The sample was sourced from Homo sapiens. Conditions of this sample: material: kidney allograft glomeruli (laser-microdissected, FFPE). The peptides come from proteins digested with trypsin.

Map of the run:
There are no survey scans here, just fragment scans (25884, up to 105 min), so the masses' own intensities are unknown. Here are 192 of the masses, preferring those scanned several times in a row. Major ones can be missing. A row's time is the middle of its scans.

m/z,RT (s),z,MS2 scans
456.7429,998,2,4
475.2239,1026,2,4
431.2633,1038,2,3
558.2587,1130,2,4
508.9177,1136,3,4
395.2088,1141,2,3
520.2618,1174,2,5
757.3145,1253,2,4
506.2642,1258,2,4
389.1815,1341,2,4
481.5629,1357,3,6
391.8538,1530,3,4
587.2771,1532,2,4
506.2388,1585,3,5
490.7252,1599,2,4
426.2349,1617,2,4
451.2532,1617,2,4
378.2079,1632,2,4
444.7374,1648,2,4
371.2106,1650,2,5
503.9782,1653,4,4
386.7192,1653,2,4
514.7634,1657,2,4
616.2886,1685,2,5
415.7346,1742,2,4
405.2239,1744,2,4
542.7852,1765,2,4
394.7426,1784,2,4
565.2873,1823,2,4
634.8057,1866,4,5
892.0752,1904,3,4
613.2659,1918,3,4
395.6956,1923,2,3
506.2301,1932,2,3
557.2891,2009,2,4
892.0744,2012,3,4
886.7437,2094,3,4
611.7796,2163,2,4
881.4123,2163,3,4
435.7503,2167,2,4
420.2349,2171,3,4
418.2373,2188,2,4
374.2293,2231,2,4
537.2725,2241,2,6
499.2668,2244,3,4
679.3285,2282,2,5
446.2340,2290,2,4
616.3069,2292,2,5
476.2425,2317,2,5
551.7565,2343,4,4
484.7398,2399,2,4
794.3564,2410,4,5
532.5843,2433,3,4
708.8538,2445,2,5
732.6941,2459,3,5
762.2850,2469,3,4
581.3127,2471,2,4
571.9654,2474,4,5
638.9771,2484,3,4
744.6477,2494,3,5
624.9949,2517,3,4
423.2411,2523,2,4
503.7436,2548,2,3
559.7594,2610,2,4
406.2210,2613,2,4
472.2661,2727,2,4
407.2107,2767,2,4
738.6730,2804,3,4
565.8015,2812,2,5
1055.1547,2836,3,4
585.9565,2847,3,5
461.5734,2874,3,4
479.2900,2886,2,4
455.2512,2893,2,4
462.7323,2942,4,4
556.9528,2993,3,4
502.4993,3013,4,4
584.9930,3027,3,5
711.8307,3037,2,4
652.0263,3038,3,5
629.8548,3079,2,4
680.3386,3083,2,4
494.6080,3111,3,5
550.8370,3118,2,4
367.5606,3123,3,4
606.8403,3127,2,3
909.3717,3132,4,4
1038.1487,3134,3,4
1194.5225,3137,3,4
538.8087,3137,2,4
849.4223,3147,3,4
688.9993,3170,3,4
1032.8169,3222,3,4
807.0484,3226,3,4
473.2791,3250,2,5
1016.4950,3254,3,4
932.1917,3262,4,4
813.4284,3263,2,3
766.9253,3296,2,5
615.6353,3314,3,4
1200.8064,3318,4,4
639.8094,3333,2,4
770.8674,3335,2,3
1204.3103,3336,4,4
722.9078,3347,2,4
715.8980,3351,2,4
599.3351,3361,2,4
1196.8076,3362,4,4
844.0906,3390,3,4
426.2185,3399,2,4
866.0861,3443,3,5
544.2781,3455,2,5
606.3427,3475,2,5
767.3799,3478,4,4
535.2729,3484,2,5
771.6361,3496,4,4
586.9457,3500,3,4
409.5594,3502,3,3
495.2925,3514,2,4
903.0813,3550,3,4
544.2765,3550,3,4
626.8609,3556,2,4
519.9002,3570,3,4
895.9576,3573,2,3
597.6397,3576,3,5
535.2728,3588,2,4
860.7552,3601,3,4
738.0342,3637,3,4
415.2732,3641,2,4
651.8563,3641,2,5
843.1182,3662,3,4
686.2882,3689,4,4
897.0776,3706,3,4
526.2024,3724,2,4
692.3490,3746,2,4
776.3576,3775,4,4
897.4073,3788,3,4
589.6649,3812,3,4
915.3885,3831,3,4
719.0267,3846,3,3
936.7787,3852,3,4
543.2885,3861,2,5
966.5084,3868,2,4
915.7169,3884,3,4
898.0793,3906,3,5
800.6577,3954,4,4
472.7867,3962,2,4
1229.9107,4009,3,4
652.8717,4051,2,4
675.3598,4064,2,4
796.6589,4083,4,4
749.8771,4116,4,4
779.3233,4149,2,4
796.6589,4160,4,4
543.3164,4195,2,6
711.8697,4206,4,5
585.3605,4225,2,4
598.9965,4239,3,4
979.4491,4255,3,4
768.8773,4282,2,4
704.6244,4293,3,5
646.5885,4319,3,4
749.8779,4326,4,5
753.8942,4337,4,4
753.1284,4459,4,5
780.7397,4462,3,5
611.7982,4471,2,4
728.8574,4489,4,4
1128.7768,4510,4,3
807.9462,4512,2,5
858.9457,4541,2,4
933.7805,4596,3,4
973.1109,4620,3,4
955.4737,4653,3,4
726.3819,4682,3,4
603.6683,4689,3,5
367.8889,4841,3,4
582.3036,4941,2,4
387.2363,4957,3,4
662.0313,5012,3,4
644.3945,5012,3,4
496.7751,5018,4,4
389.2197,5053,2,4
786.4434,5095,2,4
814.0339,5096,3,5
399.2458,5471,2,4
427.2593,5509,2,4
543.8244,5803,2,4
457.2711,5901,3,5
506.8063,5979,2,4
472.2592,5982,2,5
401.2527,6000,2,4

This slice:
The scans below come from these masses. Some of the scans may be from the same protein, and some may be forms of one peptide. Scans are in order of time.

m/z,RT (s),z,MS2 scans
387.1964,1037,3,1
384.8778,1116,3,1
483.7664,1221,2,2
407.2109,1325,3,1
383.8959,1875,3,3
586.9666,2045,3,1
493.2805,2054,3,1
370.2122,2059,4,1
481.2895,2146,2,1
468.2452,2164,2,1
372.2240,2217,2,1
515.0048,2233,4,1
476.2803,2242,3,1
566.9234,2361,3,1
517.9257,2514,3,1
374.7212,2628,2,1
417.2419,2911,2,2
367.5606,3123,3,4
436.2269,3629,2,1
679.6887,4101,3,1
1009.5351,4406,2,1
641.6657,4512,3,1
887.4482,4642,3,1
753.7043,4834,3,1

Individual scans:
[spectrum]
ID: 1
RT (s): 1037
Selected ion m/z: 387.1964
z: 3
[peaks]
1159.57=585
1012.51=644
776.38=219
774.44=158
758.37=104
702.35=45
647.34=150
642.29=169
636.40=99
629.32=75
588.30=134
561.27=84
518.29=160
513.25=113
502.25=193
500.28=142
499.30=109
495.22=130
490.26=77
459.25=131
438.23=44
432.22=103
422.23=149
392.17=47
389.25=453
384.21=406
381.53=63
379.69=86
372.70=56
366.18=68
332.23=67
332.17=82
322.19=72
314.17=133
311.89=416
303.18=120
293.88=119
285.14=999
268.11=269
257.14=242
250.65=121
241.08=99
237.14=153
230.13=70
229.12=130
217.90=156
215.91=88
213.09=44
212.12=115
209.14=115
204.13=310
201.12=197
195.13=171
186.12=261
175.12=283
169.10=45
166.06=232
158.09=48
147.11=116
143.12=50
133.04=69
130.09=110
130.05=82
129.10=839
ID: FHVEEEGKGK
Posterior probability: 0.99
Fragment matches: 129.10 y1-H2O+ | 130.09 y1-NH3+ | 147.11 y1+ | 186.12 y2-H2O+ | 195.13 y4++ | 201.12 internal VE-CO | 204.13 y2+ | 209.14 internal HV-CO | 229.12 internal VE | 237.14 internal HV | 250.65 y5-H2O++ | 257.14 a2+ | 285.14 b2+ | 332.23 y3+ | 366.18 internal HVE | 379.69 y7-H2O++ | 384.21 b3+ | 389.25 y4+ | 438.23 y8++ | 495.22 internal HVEE | 500.28 y5-H2O+ | 513.25 b4+ | 518.29 y5+ | 629.32 y6-H2O+ | 642.29 b5+ | 647.34 y6+ | 758.37 y7-H2O+ | 776.38 y7+ | 1012.51 y9+

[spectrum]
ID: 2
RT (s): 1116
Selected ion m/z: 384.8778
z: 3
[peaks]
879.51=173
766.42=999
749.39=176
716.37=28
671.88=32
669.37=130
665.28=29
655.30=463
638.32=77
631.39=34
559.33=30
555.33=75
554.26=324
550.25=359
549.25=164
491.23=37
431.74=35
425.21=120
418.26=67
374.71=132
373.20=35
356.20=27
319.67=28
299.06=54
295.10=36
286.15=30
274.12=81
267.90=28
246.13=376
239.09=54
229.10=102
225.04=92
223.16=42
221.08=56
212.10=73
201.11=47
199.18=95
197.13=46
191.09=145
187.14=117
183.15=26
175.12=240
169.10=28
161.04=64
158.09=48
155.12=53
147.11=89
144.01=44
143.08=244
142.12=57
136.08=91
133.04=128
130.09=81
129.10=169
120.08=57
ID: C(cam)IIPNHEK(me)K
Posterior probability: 0.70
Close rivals: C(cam)IIPNHE(me)KK (0.15)
Positional isomers that this scan does not fully resolve.
Fragment matches (best match): 129.10 y1-H2O+ | 130.09 y1-NH3+ | 133.04 a1+ | 147.11 y1+ | 246.13 a2+ | 274.12 b2+ | 374.71 y6-H2O++ | 418.26 y3+ | 431.74 y7-NH3++ | 555.33 y4+ | 669.37 y5+ | 749.39 y6-NH3+ | 766.42 y6+ | 879.51 y7+

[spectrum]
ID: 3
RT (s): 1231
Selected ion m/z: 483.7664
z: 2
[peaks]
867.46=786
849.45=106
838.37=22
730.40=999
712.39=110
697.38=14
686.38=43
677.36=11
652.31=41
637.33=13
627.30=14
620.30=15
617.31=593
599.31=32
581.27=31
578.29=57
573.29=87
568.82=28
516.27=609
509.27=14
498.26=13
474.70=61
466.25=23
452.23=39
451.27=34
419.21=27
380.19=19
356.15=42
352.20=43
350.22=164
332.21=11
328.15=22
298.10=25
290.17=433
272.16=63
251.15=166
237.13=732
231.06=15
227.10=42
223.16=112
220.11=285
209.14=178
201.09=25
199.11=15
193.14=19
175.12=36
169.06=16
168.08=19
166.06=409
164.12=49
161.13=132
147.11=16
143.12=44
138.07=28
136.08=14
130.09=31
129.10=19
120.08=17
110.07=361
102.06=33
ID: VHLTPEE(me)K
Posterior probability: 0.45
Close rivals: VHLTPEEK(me) (0.45)
Positional isomers that this scan does not fully resolve.
Fragment matches (best match): 102.06 imm(E) | 110.07 imm(H) | 129.10 y1-H2O+ | 130.09 y1-NH3+ | 147.11 y1+ | 199.11 internal TP | 209.14 a2+ | 223.16 internal HL-CO | 227.10 internal PE | 237.13 b2+ | 251.15 internal HL | 272.16 y2-H2O+ | 290.17 y2+ | 328.15 internal TPE | 332.21 b3-H2O+ | 350.22 b3+ | 352.20 internal HLT | 419.21 y3+ | 451.27 b4+ | 498.26 y4-H2O+ | 516.27 y4+ | 599.31 y5-H2O+ | 617.31 y5+ | 677.36 b6+ | 712.39 y6-H2O+ | 730.40 y6+ | 849.45 y7-H2O+ | 867.46 y7+

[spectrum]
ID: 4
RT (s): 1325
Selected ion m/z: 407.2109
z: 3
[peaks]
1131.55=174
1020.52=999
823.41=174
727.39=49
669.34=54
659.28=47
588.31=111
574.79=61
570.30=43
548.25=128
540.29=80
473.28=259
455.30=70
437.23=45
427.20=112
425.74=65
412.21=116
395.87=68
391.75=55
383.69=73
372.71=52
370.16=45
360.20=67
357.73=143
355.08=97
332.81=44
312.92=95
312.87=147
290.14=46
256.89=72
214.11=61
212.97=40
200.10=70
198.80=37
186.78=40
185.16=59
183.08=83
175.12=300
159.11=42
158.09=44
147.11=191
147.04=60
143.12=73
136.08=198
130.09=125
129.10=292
ID: AQFERDLQGR
Posterior probability: 0.99
Fragment matches: 158.09 y1-NH3+ | 175.12 y1+ | 183.08 b2-NH3+ | 200.10 b2+ | 360.20 y3+ | 372.71 y6++ | 437.23 y7++ | 473.28 y4+ | 548.25 internal FERD | 570.30 y5-H2O+ | 574.79 y9++ | 588.31 y5+ | 727.39 y6-NH3+ | 1020.52 y8+ | 1131.55 y9-NH3+

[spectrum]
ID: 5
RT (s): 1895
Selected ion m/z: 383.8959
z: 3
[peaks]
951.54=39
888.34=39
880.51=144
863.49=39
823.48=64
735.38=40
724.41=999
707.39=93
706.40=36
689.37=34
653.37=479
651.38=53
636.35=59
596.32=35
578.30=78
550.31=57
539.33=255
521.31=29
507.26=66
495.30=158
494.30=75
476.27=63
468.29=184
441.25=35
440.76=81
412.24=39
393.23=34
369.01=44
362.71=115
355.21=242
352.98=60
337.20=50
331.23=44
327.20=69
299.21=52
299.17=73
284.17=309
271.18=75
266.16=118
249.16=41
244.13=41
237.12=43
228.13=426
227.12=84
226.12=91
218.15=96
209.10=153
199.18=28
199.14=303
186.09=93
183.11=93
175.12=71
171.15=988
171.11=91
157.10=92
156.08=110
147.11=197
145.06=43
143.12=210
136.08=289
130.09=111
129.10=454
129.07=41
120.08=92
ID: VVAGVANALAHK
Posterior probability: 0.99
Fragment matches: 129.07 internal AG | 129.10 y1-H2O+ | 130.09 y1-NH3+ | 143.12 internal VA-CO | 147.11 y1+ | 157.10 internal GV | 171.11 internal VA | 171.15 a2+ | 186.09 internal AN | 199.14 b2+ | 209.10 internal AH | 228.13 internal VAG | 266.16 y2-H2O+ | 284.17 y2+ | 299.17 internal NAL | 299.21 a4+ | 327.20 b4+ | 337.20 y3-H2O+ | 355.21 y3+ | 362.71 y7++ | 393.23 internal ALAH | 412.24 y8++ | 440.76 y9++ | 468.29 y4+ | 476.27 y10++ | 539.33 y5+ | 636.35 y6-NH3+ | 653.37 y6+ | 707.39 y7-NH3+ | 724.41 y7+ | 823.48 y8+ | 863.49 y9-NH3+ | 880.51 y9+ | 951.54 y10+

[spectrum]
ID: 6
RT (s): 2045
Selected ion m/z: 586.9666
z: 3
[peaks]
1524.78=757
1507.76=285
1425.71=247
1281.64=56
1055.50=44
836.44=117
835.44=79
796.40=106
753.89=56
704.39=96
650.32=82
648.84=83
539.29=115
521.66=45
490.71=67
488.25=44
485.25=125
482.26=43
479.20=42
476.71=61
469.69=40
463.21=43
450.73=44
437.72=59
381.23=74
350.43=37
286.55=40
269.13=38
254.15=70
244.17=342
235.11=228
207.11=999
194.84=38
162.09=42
ID: SFVEK(me)VMQEQGTHPK
Posterior probability: 0.85
Fragment matches: 207.11 a2+ | 235.11 b2+ | 244.17 y2+ | 381.23 y3+ | 463.21 b4+ | 482.26 b8++ | 539.29 y5+ | 648.84 y11++ | 650.32 y6-NH3+ | 704.39 b6+ | 753.89 y13-H2O++ | 796.40 y7+ | 835.44 b7+ | 836.44 y14++ | 1055.50 y9+ | 1425.71 y12+ | 1507.76 y13-NH3+ | 1524.78 y13+

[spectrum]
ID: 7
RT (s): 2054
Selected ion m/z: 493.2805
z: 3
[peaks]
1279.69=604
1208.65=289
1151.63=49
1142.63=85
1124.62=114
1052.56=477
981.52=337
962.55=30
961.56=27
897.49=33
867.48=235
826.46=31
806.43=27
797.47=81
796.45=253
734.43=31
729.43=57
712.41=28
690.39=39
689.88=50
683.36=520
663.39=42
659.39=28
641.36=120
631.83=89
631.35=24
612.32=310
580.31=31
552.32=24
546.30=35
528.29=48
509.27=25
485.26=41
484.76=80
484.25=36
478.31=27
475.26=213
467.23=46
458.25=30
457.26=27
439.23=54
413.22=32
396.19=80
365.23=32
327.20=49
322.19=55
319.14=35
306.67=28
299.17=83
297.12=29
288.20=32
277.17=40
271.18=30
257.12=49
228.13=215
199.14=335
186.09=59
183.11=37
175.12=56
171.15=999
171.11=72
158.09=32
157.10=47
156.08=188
Against scan 5, this peptide measures about 328.15 Da heavier. Recurring here: that scan's b2+ and b4+. Moved by the same mass: scan 5's y1+ to 475.26 (y3+ here), y2+ to 612.32 (y4+ here), y3+ to 683.36 (y5+ here), y4+ to 796.45 (y6+ here), y5+ to 867.48 (y7+ here).
ID: VVAGVANALAHK(me2)YH
Posterior probability: 0.90
Fragment matches: 156.08 y1+ | 157.10 internal GV | 158.09 internal AN-CO | 171.11 internal VA | 171.15 a2+ | 186.09 internal AN | 199.14 b2+ | 228.13 internal VAG | 257.12 internal ANA | 299.17 internal NAL | 306.67 y4++ | 319.14 y2+ | 322.19 internal LAH | 327.20 b4+ | 365.23 internal AHK(me2) | 457.26 y3-H2O+ | 475.26 y3+ | 478.31 internal LAHK(me2) | 528.29 internal AHK(me2)Y | 612.32 y4+ | 631.83 y12-NH3++ | 683.36 y5+ | 689.88 y13++ | 796.45 y6+ | 867.48 y7+ | 981.52 y8+ | 1052.56 y9+ | 1151.63 y10+ | 1208.65 y11+ | 1279.69 y12+

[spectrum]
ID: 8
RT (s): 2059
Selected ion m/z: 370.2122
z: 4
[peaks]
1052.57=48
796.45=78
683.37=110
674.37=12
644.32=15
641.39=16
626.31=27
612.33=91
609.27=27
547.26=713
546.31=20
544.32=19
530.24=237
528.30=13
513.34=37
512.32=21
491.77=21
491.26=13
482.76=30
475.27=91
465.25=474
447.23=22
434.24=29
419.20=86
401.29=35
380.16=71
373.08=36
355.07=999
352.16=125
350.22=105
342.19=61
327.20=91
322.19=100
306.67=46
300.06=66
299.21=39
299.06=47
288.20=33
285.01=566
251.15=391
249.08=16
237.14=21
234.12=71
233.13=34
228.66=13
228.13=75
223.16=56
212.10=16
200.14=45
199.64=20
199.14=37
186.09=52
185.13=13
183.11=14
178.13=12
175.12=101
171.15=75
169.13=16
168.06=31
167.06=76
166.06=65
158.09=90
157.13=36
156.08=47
ID: VVAGVANALAHK(me2)YH
Posterior probability: 0.40
Fragment matches: 156.08 y1+ | 171.15 a2+ | 199.14 b2+ | 299.21 a4+ | 306.67 y4++ | 327.20 b4+ | 342.19 y5++ | 434.24 y7++ | 475.27 y3+ | 482.76 y8-NH3++ | 491.26 y8++ | 612.33 y4+ | 683.37 y5+ | 796.45 y6+ | 1052.57 y9+

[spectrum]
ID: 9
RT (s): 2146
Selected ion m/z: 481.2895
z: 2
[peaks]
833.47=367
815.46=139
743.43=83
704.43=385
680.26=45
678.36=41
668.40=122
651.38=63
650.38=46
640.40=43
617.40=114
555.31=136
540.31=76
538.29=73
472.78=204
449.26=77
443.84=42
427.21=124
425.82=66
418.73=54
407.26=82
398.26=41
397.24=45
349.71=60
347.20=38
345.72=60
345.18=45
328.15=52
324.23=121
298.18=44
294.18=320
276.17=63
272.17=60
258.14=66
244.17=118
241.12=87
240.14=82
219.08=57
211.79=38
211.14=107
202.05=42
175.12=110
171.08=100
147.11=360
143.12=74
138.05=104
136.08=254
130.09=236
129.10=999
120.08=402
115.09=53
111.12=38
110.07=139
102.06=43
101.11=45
ID: KESPLLFK
Posterior probability: 0.99
Fragment matches: 101.11 a1+ | 102.06 imm(E) | 120.08 imm(F) | 129.10 y1-H2O+ | 130.09 y1-NH3+ | 147.11 y1+ | 211.14 internal PL | 240.14 b2-H2O+ | 241.12 b2-NH3+ | 258.14 b2+ | 276.17 y2-H2O+ | 294.18 y2+ | 298.18 internal SPL | 324.23 internal PLL | 328.15 b3-NH3+ | 345.18 b3+ | 407.26 y3+ | 472.78 precursor-NH3++ | 538.29 b5-NH3+ | 555.31 b5+ | 617.40 y5+ | 640.40 a6+ | 650.38 b6-H2O+ | 651.38 b6-NH3+ | 668.40 b6+ | 704.43 y6+ | 815.46 b7+ | 833.47 y7+

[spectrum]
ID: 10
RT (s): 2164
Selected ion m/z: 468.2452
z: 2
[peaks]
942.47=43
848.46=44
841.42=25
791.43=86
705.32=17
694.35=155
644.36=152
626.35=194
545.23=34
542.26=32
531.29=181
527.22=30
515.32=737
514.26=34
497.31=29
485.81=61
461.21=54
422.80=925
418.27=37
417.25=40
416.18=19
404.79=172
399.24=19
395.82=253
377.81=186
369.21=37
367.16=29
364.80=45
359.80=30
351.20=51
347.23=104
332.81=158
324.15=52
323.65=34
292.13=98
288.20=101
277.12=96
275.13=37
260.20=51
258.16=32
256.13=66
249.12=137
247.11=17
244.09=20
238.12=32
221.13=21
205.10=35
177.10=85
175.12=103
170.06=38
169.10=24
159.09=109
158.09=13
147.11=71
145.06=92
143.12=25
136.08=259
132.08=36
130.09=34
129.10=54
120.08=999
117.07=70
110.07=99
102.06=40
ID: SGFEPASLK
Posterior probability: 0.99
Fragment matches: 102.06 imm(E) | 117.07 a2+ | 120.08 imm(F) | 129.10 y1-H2O+ | 130.09 y1-NH3+ | 145.06 b2+ | 147.11 y1+ | 169.10 internal PA | 177.10 internal GF-CO | 205.10 internal GF | 238.12 internal PAS-H2O | 249.12 internal FE-CO | 256.13 internal PAS | 258.16 y5++ | 260.20 y2+ | 277.12 internal FE | 292.13 b3+ | 347.23 y3+ | 369.21 internal PASL | 418.27 y4+ | 497.31 y5-H2O+ | 515.32 y5+ | 626.35 y6-H2O+ | 644.36 y6+ | 791.43 y7+ | 848.46 y8+

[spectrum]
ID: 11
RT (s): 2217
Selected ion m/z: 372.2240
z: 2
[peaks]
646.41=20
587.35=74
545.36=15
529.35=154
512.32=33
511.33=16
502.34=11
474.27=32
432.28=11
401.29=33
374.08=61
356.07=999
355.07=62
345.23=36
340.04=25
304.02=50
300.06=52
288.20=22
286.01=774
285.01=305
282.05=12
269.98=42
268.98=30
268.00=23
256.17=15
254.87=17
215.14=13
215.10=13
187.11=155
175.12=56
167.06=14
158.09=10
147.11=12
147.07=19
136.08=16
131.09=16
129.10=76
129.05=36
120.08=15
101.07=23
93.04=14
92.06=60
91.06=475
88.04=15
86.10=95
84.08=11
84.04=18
ID: GVLEGIR
Posterior probability: 0.90
Fragment matches: 84.04 imm(E-H2O) | 86.10 imm(L/I) | 129.10 a2+ | 158.09 y1-NH3+ | 175.12 y1+ | 288.20 y2+ | 345.23 y3+ | 474.27 y4+ | 587.35 y5+

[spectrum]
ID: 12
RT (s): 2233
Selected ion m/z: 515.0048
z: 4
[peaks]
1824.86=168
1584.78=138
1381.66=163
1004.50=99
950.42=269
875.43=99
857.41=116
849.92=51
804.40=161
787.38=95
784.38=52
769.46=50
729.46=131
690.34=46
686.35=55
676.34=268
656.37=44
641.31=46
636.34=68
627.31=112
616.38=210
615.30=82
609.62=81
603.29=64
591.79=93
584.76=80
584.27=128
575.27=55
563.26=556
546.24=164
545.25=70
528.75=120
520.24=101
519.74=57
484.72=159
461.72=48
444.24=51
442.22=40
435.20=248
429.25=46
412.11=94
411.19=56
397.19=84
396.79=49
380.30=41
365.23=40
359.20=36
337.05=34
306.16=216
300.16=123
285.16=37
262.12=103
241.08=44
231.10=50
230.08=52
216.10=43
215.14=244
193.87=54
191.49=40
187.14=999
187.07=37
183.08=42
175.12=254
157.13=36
ID: TLEEEAK(me)THEAQIQEMR
Posterior probability: 0.60
Close rivals: TLEEE(me)AKTHEAQIQEMR (0.15); TLEE(me)EAKTHEAQIQEMR (0.10)
Positional isomers that this scan does not fully resolve.
Fragment matches (best match): 175.12 y1+ | 187.14 a2+ | 215.14 b2+ | 306.16 y2+ | 444.24 internal EAK(me)T | 545.25 y4-H2O+ | 546.24 y4-NH3+ | 563.26 y4+ | 591.79 b10++ | 627.31 b11++ | 676.34 y5+ | 784.38 y13-NH3++ | 787.38 y6-NH3+ | 804.40 y6+ | 857.41 y14++ | 875.43 y7+ | 1381.66 b12+ | 1584.78 y13+ | 1824.86 y15-H2O+

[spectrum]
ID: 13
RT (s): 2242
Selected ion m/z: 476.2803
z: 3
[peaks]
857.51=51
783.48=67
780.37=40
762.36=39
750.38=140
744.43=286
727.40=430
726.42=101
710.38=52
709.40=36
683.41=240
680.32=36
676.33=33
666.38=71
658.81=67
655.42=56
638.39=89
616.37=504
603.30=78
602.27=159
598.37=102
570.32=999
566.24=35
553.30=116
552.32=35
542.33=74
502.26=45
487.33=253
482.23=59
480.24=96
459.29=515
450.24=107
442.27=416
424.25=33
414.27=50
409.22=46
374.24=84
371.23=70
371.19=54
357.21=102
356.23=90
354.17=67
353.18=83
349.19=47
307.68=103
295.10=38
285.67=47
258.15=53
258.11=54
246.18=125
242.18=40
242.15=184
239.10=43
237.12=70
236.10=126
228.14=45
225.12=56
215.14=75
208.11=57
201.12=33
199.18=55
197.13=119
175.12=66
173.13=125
ID: K(me)VEAQLQELQVK
Posterior probability: 0.80
Close rivals: KVE(me)AQLQELQVK (0.05)
Positional isomers that this scan does not fully resolve.
Fragment matches (best match): 228.14 internal QV | 242.15 internal QL | 242.18 b2+ | 246.18 y2+ | 258.11 internal QE | 285.67 b5++ | 356.23 y3-H2O+ | 357.21 y3-NH3+ | 371.23 b3+ | 374.24 y3+ | 414.27 a4+ | 442.27 b4+ | 487.33 y4+ | 542.33 a5+ | 552.32 b5-H2O+ | 553.30 b5-NH3+ | 570.32 b5+ | 616.37 y5+ | 655.42 a6+ | 666.38 b6-NH3+ | 683.41 b6+ | 726.42 y6-H2O+ | 727.40 y6-NH3+ | 744.43 y6+ | 857.51 y7+

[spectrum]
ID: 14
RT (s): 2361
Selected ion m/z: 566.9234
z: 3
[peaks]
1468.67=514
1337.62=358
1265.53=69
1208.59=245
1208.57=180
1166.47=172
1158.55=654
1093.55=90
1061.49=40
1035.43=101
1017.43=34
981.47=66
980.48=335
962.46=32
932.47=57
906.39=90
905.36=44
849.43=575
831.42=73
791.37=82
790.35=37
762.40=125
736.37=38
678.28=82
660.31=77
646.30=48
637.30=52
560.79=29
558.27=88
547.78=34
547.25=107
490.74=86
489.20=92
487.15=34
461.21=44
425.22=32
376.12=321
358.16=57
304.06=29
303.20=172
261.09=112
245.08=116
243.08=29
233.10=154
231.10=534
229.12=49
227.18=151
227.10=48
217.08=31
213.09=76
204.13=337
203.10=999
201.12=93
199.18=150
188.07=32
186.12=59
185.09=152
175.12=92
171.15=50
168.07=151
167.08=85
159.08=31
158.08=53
ID: TEMEDLMSSK(me)DDVGK
Posterior probability: 0.65
Close rivals: TEMEDLMSSKD(me)DVGK (0.10); TEMEDLMSSKDD(me)VGK (0.10)
Positional isomers that this scan does not fully resolve.
Fragment matches (best match): 186.12 y2-H2O+ | 201.12 internal DL-CO | 203.10 a2+ | 204.13 y2+ | 213.09 b2-H2O+ | 217.08 internal ED-CO | 229.12 internal DL | 231.10 b2+ | 233.10 internal EM-CO | 243.08 internal EM-H2O | 245.08 internal ED | 261.09 internal EM | 303.20 y3+ | 358.16 internal EDL | 376.12 internal MED | 425.22 y8++ | 489.20 internal MEDL | 490.74 y9++ | 660.31 y12-H2O++ | 762.40 y7+ | 790.35 y14-H2O++ | 831.42 y8-H2O+ | 849.43 y8+ | 962.46 y9-H2O+ | 980.48 y9+ | 1093.55 y10+ | 1208.59 y11+ | 1337.62 y12+ | 1468.67 y13+

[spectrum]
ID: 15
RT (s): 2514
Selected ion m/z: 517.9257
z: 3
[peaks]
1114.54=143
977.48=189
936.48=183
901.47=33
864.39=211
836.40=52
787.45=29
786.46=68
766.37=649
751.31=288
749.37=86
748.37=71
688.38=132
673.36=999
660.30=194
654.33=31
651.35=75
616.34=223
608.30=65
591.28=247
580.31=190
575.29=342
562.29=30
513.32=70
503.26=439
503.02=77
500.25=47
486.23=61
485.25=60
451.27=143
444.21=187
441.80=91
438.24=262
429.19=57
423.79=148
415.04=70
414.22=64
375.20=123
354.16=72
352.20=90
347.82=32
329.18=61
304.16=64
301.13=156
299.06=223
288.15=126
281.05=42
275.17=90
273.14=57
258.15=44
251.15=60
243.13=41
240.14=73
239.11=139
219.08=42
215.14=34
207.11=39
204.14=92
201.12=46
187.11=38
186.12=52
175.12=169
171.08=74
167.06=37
ID: no confident match

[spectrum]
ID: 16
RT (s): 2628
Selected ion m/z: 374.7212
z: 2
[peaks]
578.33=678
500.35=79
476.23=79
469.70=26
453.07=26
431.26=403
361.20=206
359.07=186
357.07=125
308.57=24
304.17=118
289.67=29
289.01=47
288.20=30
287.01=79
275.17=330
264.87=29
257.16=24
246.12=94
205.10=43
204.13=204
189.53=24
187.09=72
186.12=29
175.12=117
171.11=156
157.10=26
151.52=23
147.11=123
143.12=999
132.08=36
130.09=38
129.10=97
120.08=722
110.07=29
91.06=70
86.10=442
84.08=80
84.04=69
ID: GLFGVAGK
Posterior probability: 0.95
Fragment matches: 84.08 imm(K-NH3) | 86.10 imm(L/I) | 120.08 imm(F) | 129.10 y1-H2O+ | 130.09 y1-NH3+ | 143.12 a2+ | 147.11 y1+ | 157.10 internal GV | 171.11 b2+ | 186.12 y2-H2O+ | 204.13 y2+ | 205.10 internal FG | 257.16 y3-H2O+ | 275.17 y3+ | 289.67 y6++ | 304.17 internal FGV | 431.26 y5+ | 578.33 y6+

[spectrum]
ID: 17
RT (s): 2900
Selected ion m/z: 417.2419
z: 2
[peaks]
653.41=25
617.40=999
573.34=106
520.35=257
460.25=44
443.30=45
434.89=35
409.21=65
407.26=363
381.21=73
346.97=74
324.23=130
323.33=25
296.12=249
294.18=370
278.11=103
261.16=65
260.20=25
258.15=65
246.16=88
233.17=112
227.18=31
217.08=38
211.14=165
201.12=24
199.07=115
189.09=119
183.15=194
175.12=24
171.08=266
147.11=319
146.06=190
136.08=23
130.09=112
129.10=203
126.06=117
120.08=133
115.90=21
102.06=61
Against scan 9, the neutral mass is about 128.10 Da lighter. Shared peaks include that scan's y1+, y2+, y3+ and y5+. Moved by the same mass: that scan's b3+ to 217.08 (b2+ here).
ID: ESPLLFK
Posterior probability: 0.98
Fragment matches: 102.06 a1+ | 120.08 imm(F) | 129.10 y1-H2O+ | 130.09 y1-NH3+ | 147.11 y1+ | 183.15 internal PL-CO | 189.09 a2+ | 199.07 b2-H2O+ | 211.14 internal PL | 217.08 b2+ | 227.18 internal LL | 233.17 internal LF-CO | 261.16 internal LF | 294.18 y2+ | 296.12 b3-H2O+ | 324.23 internal PLL | 407.26 y3+ | 409.21 b4-H2O+ | 520.35 y4+ | 617.40 y5+

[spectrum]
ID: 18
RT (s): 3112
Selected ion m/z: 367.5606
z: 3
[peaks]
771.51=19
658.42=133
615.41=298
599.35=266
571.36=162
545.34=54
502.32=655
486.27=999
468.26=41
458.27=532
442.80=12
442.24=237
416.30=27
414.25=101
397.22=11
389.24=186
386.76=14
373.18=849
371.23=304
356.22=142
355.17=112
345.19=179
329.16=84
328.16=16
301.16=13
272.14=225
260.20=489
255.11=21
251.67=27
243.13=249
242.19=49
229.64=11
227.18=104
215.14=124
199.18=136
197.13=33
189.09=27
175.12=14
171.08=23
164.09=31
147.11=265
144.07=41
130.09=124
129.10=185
ID: TLDRLLELK
Posterior probability: 0.99
Fragment matches: 129.10 y1-H2O+ | 130.09 y1-NH3+ | 147.11 y1+ | 197.13 b2-H2O+ | 199.18 internal LL-CO | 215.14 b2+ | 227.18 internal LL | 242.19 y2-H2O+ | 243.13 internal LE | 251.67 y4++ | 260.20 y2+ | 272.14 internal DR | 356.22 internal LLE | 371.23 y3-H2O+ | 389.24 y3+ | 458.27 a4+ | 468.26 b4-H2O+ | 486.27 b4+ | 502.32 y4+ | 571.36 a5+ | 599.35 b5+ | 615.41 y5+ | 771.51 y6+

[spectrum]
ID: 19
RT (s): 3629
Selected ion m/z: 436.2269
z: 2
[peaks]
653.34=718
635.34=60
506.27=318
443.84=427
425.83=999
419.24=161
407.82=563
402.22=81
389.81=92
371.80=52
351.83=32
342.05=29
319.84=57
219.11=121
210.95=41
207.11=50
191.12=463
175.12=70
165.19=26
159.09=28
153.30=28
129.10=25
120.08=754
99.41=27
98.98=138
ID: AFFSPFR
Posterior probability: 0.98
Fragment matches: 120.08 imm(F) | 175.12 y1+ | 191.12 a2+ | 219.11 b2+ | 402.22 y3-NH3+ | 419.24 y3+ | 506.27 y4+ | 653.34 y5+

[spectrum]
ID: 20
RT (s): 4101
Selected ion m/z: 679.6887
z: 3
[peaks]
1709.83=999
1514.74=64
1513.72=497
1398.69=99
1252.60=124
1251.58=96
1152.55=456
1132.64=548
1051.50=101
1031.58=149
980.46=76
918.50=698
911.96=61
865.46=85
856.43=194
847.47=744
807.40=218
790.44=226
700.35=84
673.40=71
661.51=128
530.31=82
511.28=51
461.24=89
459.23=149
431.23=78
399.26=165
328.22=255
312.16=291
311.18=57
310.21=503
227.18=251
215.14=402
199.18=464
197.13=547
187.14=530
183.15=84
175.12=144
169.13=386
ID: ITLPVDFVTADK(me)FDENAK
Posterior probability: 0.60
Close rivals: ITLPVDFVTADKFD(me)ENAK (0.10); ITLPVDFVTADKFDE(me)NAK (0.05); ITLPVDFVTAD(me)KFDENAK (0.05)
Positional isomers that this scan does not fully resolve.
Fragment matches (best match): 187.14 a2+ | 197.13 b2-H2O+ | 215.14 b2+ | 310.21 b3-H2O+ | 312.16 internal PVD | 328.22 b3+ | 459.23 internal PVDF | 461.24 y4+ | 865.46 y7+ | 911.96 y16++ | 980.46 y8+ | 1051.50 y9+ | 1152.55 y10+ | 1398.69 y12+ | 1513.72 y13+ | 1709.83 y15+

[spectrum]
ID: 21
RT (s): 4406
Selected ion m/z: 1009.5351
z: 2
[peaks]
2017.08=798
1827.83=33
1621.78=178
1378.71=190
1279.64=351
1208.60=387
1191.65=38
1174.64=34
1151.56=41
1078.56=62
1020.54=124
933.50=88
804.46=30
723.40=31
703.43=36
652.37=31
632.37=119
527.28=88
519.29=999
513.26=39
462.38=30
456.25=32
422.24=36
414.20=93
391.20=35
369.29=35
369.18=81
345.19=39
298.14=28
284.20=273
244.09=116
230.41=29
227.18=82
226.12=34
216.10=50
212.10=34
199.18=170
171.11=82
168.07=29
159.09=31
ID: IIGLDQVAGMSETALPGAFK
Posterior probability: 0.99
Fragment matches: 171.11 internal IG | 199.18 a2+ | 216.10 internal DQ-CO | 226.12 internal PGA | 227.18 b2+ | 244.09 internal DQ | 284.20 b3+ | 414.20 internal GLDQ | 422.24 y4+ | 456.25 internal LDQV | 519.29 y5+ | 632.37 y6+ | 804.46 y8+ | 933.50 y9+ | 1020.54 y10+ | 1151.56 y11+ | 1208.60 y12+ | 1279.64 y13+ | 1378.71 y14+ | 1621.78 y16+

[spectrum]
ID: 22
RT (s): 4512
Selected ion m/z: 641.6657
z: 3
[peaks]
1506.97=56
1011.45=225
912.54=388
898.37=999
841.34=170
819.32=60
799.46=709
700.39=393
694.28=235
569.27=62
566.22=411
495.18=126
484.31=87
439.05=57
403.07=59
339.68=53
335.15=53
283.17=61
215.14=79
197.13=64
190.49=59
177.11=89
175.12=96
ID: none found

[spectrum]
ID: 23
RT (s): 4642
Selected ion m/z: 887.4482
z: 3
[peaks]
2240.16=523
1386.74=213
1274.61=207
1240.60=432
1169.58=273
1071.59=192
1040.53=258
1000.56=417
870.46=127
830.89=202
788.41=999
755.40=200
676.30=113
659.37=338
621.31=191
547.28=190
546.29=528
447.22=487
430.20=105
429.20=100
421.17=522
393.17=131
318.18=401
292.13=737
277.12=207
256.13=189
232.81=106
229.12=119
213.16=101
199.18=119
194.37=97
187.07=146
ID: SGFEPASLKEEVGEEAIVELVENGK
Posterior probability: 0.90
Fragment matches: 187.07 internal GE | 213.16 internal IV | 229.12 internal EV | 256.13 internal PAS | 277.12 internal FE | 292.13 b3+ | 318.18 y3+ | 393.17 a4+ | 421.17 b4+ | 429.20 y4-H2O+ | 430.20 y4-NH3+ | 447.22 y4+ | 546.29 y5+ | 659.37 y6+ | 676.30 b7+ | 788.41 y7+ | 830.89 b16++ | 870.46 y8-NH3+ | 1000.56 y9+ | 1071.59 y10+ | 1274.61 b12+ | 2240.16 y21+

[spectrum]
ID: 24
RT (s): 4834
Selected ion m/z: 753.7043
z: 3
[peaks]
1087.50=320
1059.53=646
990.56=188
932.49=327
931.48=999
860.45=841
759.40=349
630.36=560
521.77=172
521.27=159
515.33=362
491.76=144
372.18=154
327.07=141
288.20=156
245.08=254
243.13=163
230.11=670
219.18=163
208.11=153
ID: TQLEELEDELQATEDAK(fo)LR
Posterior probability: 0.90
Fragment matches: 230.11 b2+ | 243.13 internal LE | 245.08 internal ED | 288.20 y2+ | 515.33 y4+ | 521.27 y9-H2O++ | 521.77 y9-NH3++ | 630.36 y5+ | 759.40 y6+ | 860.45 y7+ | 931.48 y8+ | 1059.53 y9+ | 1087.50 b9+

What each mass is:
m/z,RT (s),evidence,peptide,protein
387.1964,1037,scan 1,FHVEEEGKGK,PGK1
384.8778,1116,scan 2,C(cam)IIPNHEK(me)K (site uncertain),MYH9
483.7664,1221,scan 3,VHLTPEE(me)K (site uncertain),HBB (or a close relative)
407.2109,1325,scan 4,AQFERDLQGR,MYH9
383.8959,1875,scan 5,VVAGVANALAHK,HBB (or a close relative)
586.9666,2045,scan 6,SFVEK(me)VMQEQGTHPK,MYH9
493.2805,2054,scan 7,VVAGVANALAHK(me2)YH,HBB (or a close relative)
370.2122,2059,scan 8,VVAGVANALAHK(me2)YH (only a guess),"HBB (or a close relative), if the peptide is right"
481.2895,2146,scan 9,KESPLLFK,MSN
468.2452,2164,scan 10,SGFEPASLK,MYH9
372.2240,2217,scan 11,GVLEGIR,MYH9 (or a close relative)
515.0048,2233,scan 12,TLEEEAK(me)THEAQIQEMR (site uncertain),MYH9
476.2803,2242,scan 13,K(me)VEAQLQELQVK (site uncertain),MYH9
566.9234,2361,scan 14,TEMEDLMSSK(me)DDVGK (site uncertain),MYH9
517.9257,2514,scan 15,unknown,-
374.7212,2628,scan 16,GLFGVAGK,PXDN
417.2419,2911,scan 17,ESPLLFK,MSN
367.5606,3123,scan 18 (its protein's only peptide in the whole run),TLDRLLELK,VASN (rests on one peptide)
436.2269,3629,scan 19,AFFSPFR,PXDN
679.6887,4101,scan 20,ITLPVDFVTADK(me)FDENAK (site uncertain),PGK1
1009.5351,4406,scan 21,IIGLDQVAGMSETALPGAFK,MYH9
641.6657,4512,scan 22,unknown,-
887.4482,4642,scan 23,SGFEPASLKEEVGEEAIVELVENGK,MYH9
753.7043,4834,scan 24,TQLEELEDELQATEDAK(fo)LR,MYH9 (or a close relative)

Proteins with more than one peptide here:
- Scans 1 and 20: 2 peptides of Phosphoglycerate kinase 1 (PGK1, P00558). These scans cover residues 124-133 and 280-297 of its 417 residues.
- Scans 2, 4, 6, 10, 11, 12, 13, 14, 21, 23 and 24: 11 peptides of Myosin-9 (MYH9, P35579). These scans cover residues 39-63, 541-555, 618-637, 671-679, 696-702, 1175-1191, 1249-1260, 1504-1518, 1539-1557 and 1567-1576 of its 1960 residues. 2 of the peptides could also come from a close relative.
- Scans 3, 5 and 7: 3 peptides of Hemoglobin subunit beta (HBB, P68871). These scans cover residues 2-9 and 134-147 of its 147 residues. Each could also come from a close relative. Scan 8 may belong here too.
- Scans 9 and 17: 2 peptides of Moesin (MSN, P26038). These scans cover residues 72-79 of its 577 residues.
- Scans 16 and 19: 2 peptides of Peroxidasin homolog (PXDN, Q92626). These scans cover residues 1101-1107 and 1120-1127 of its 1479 residues.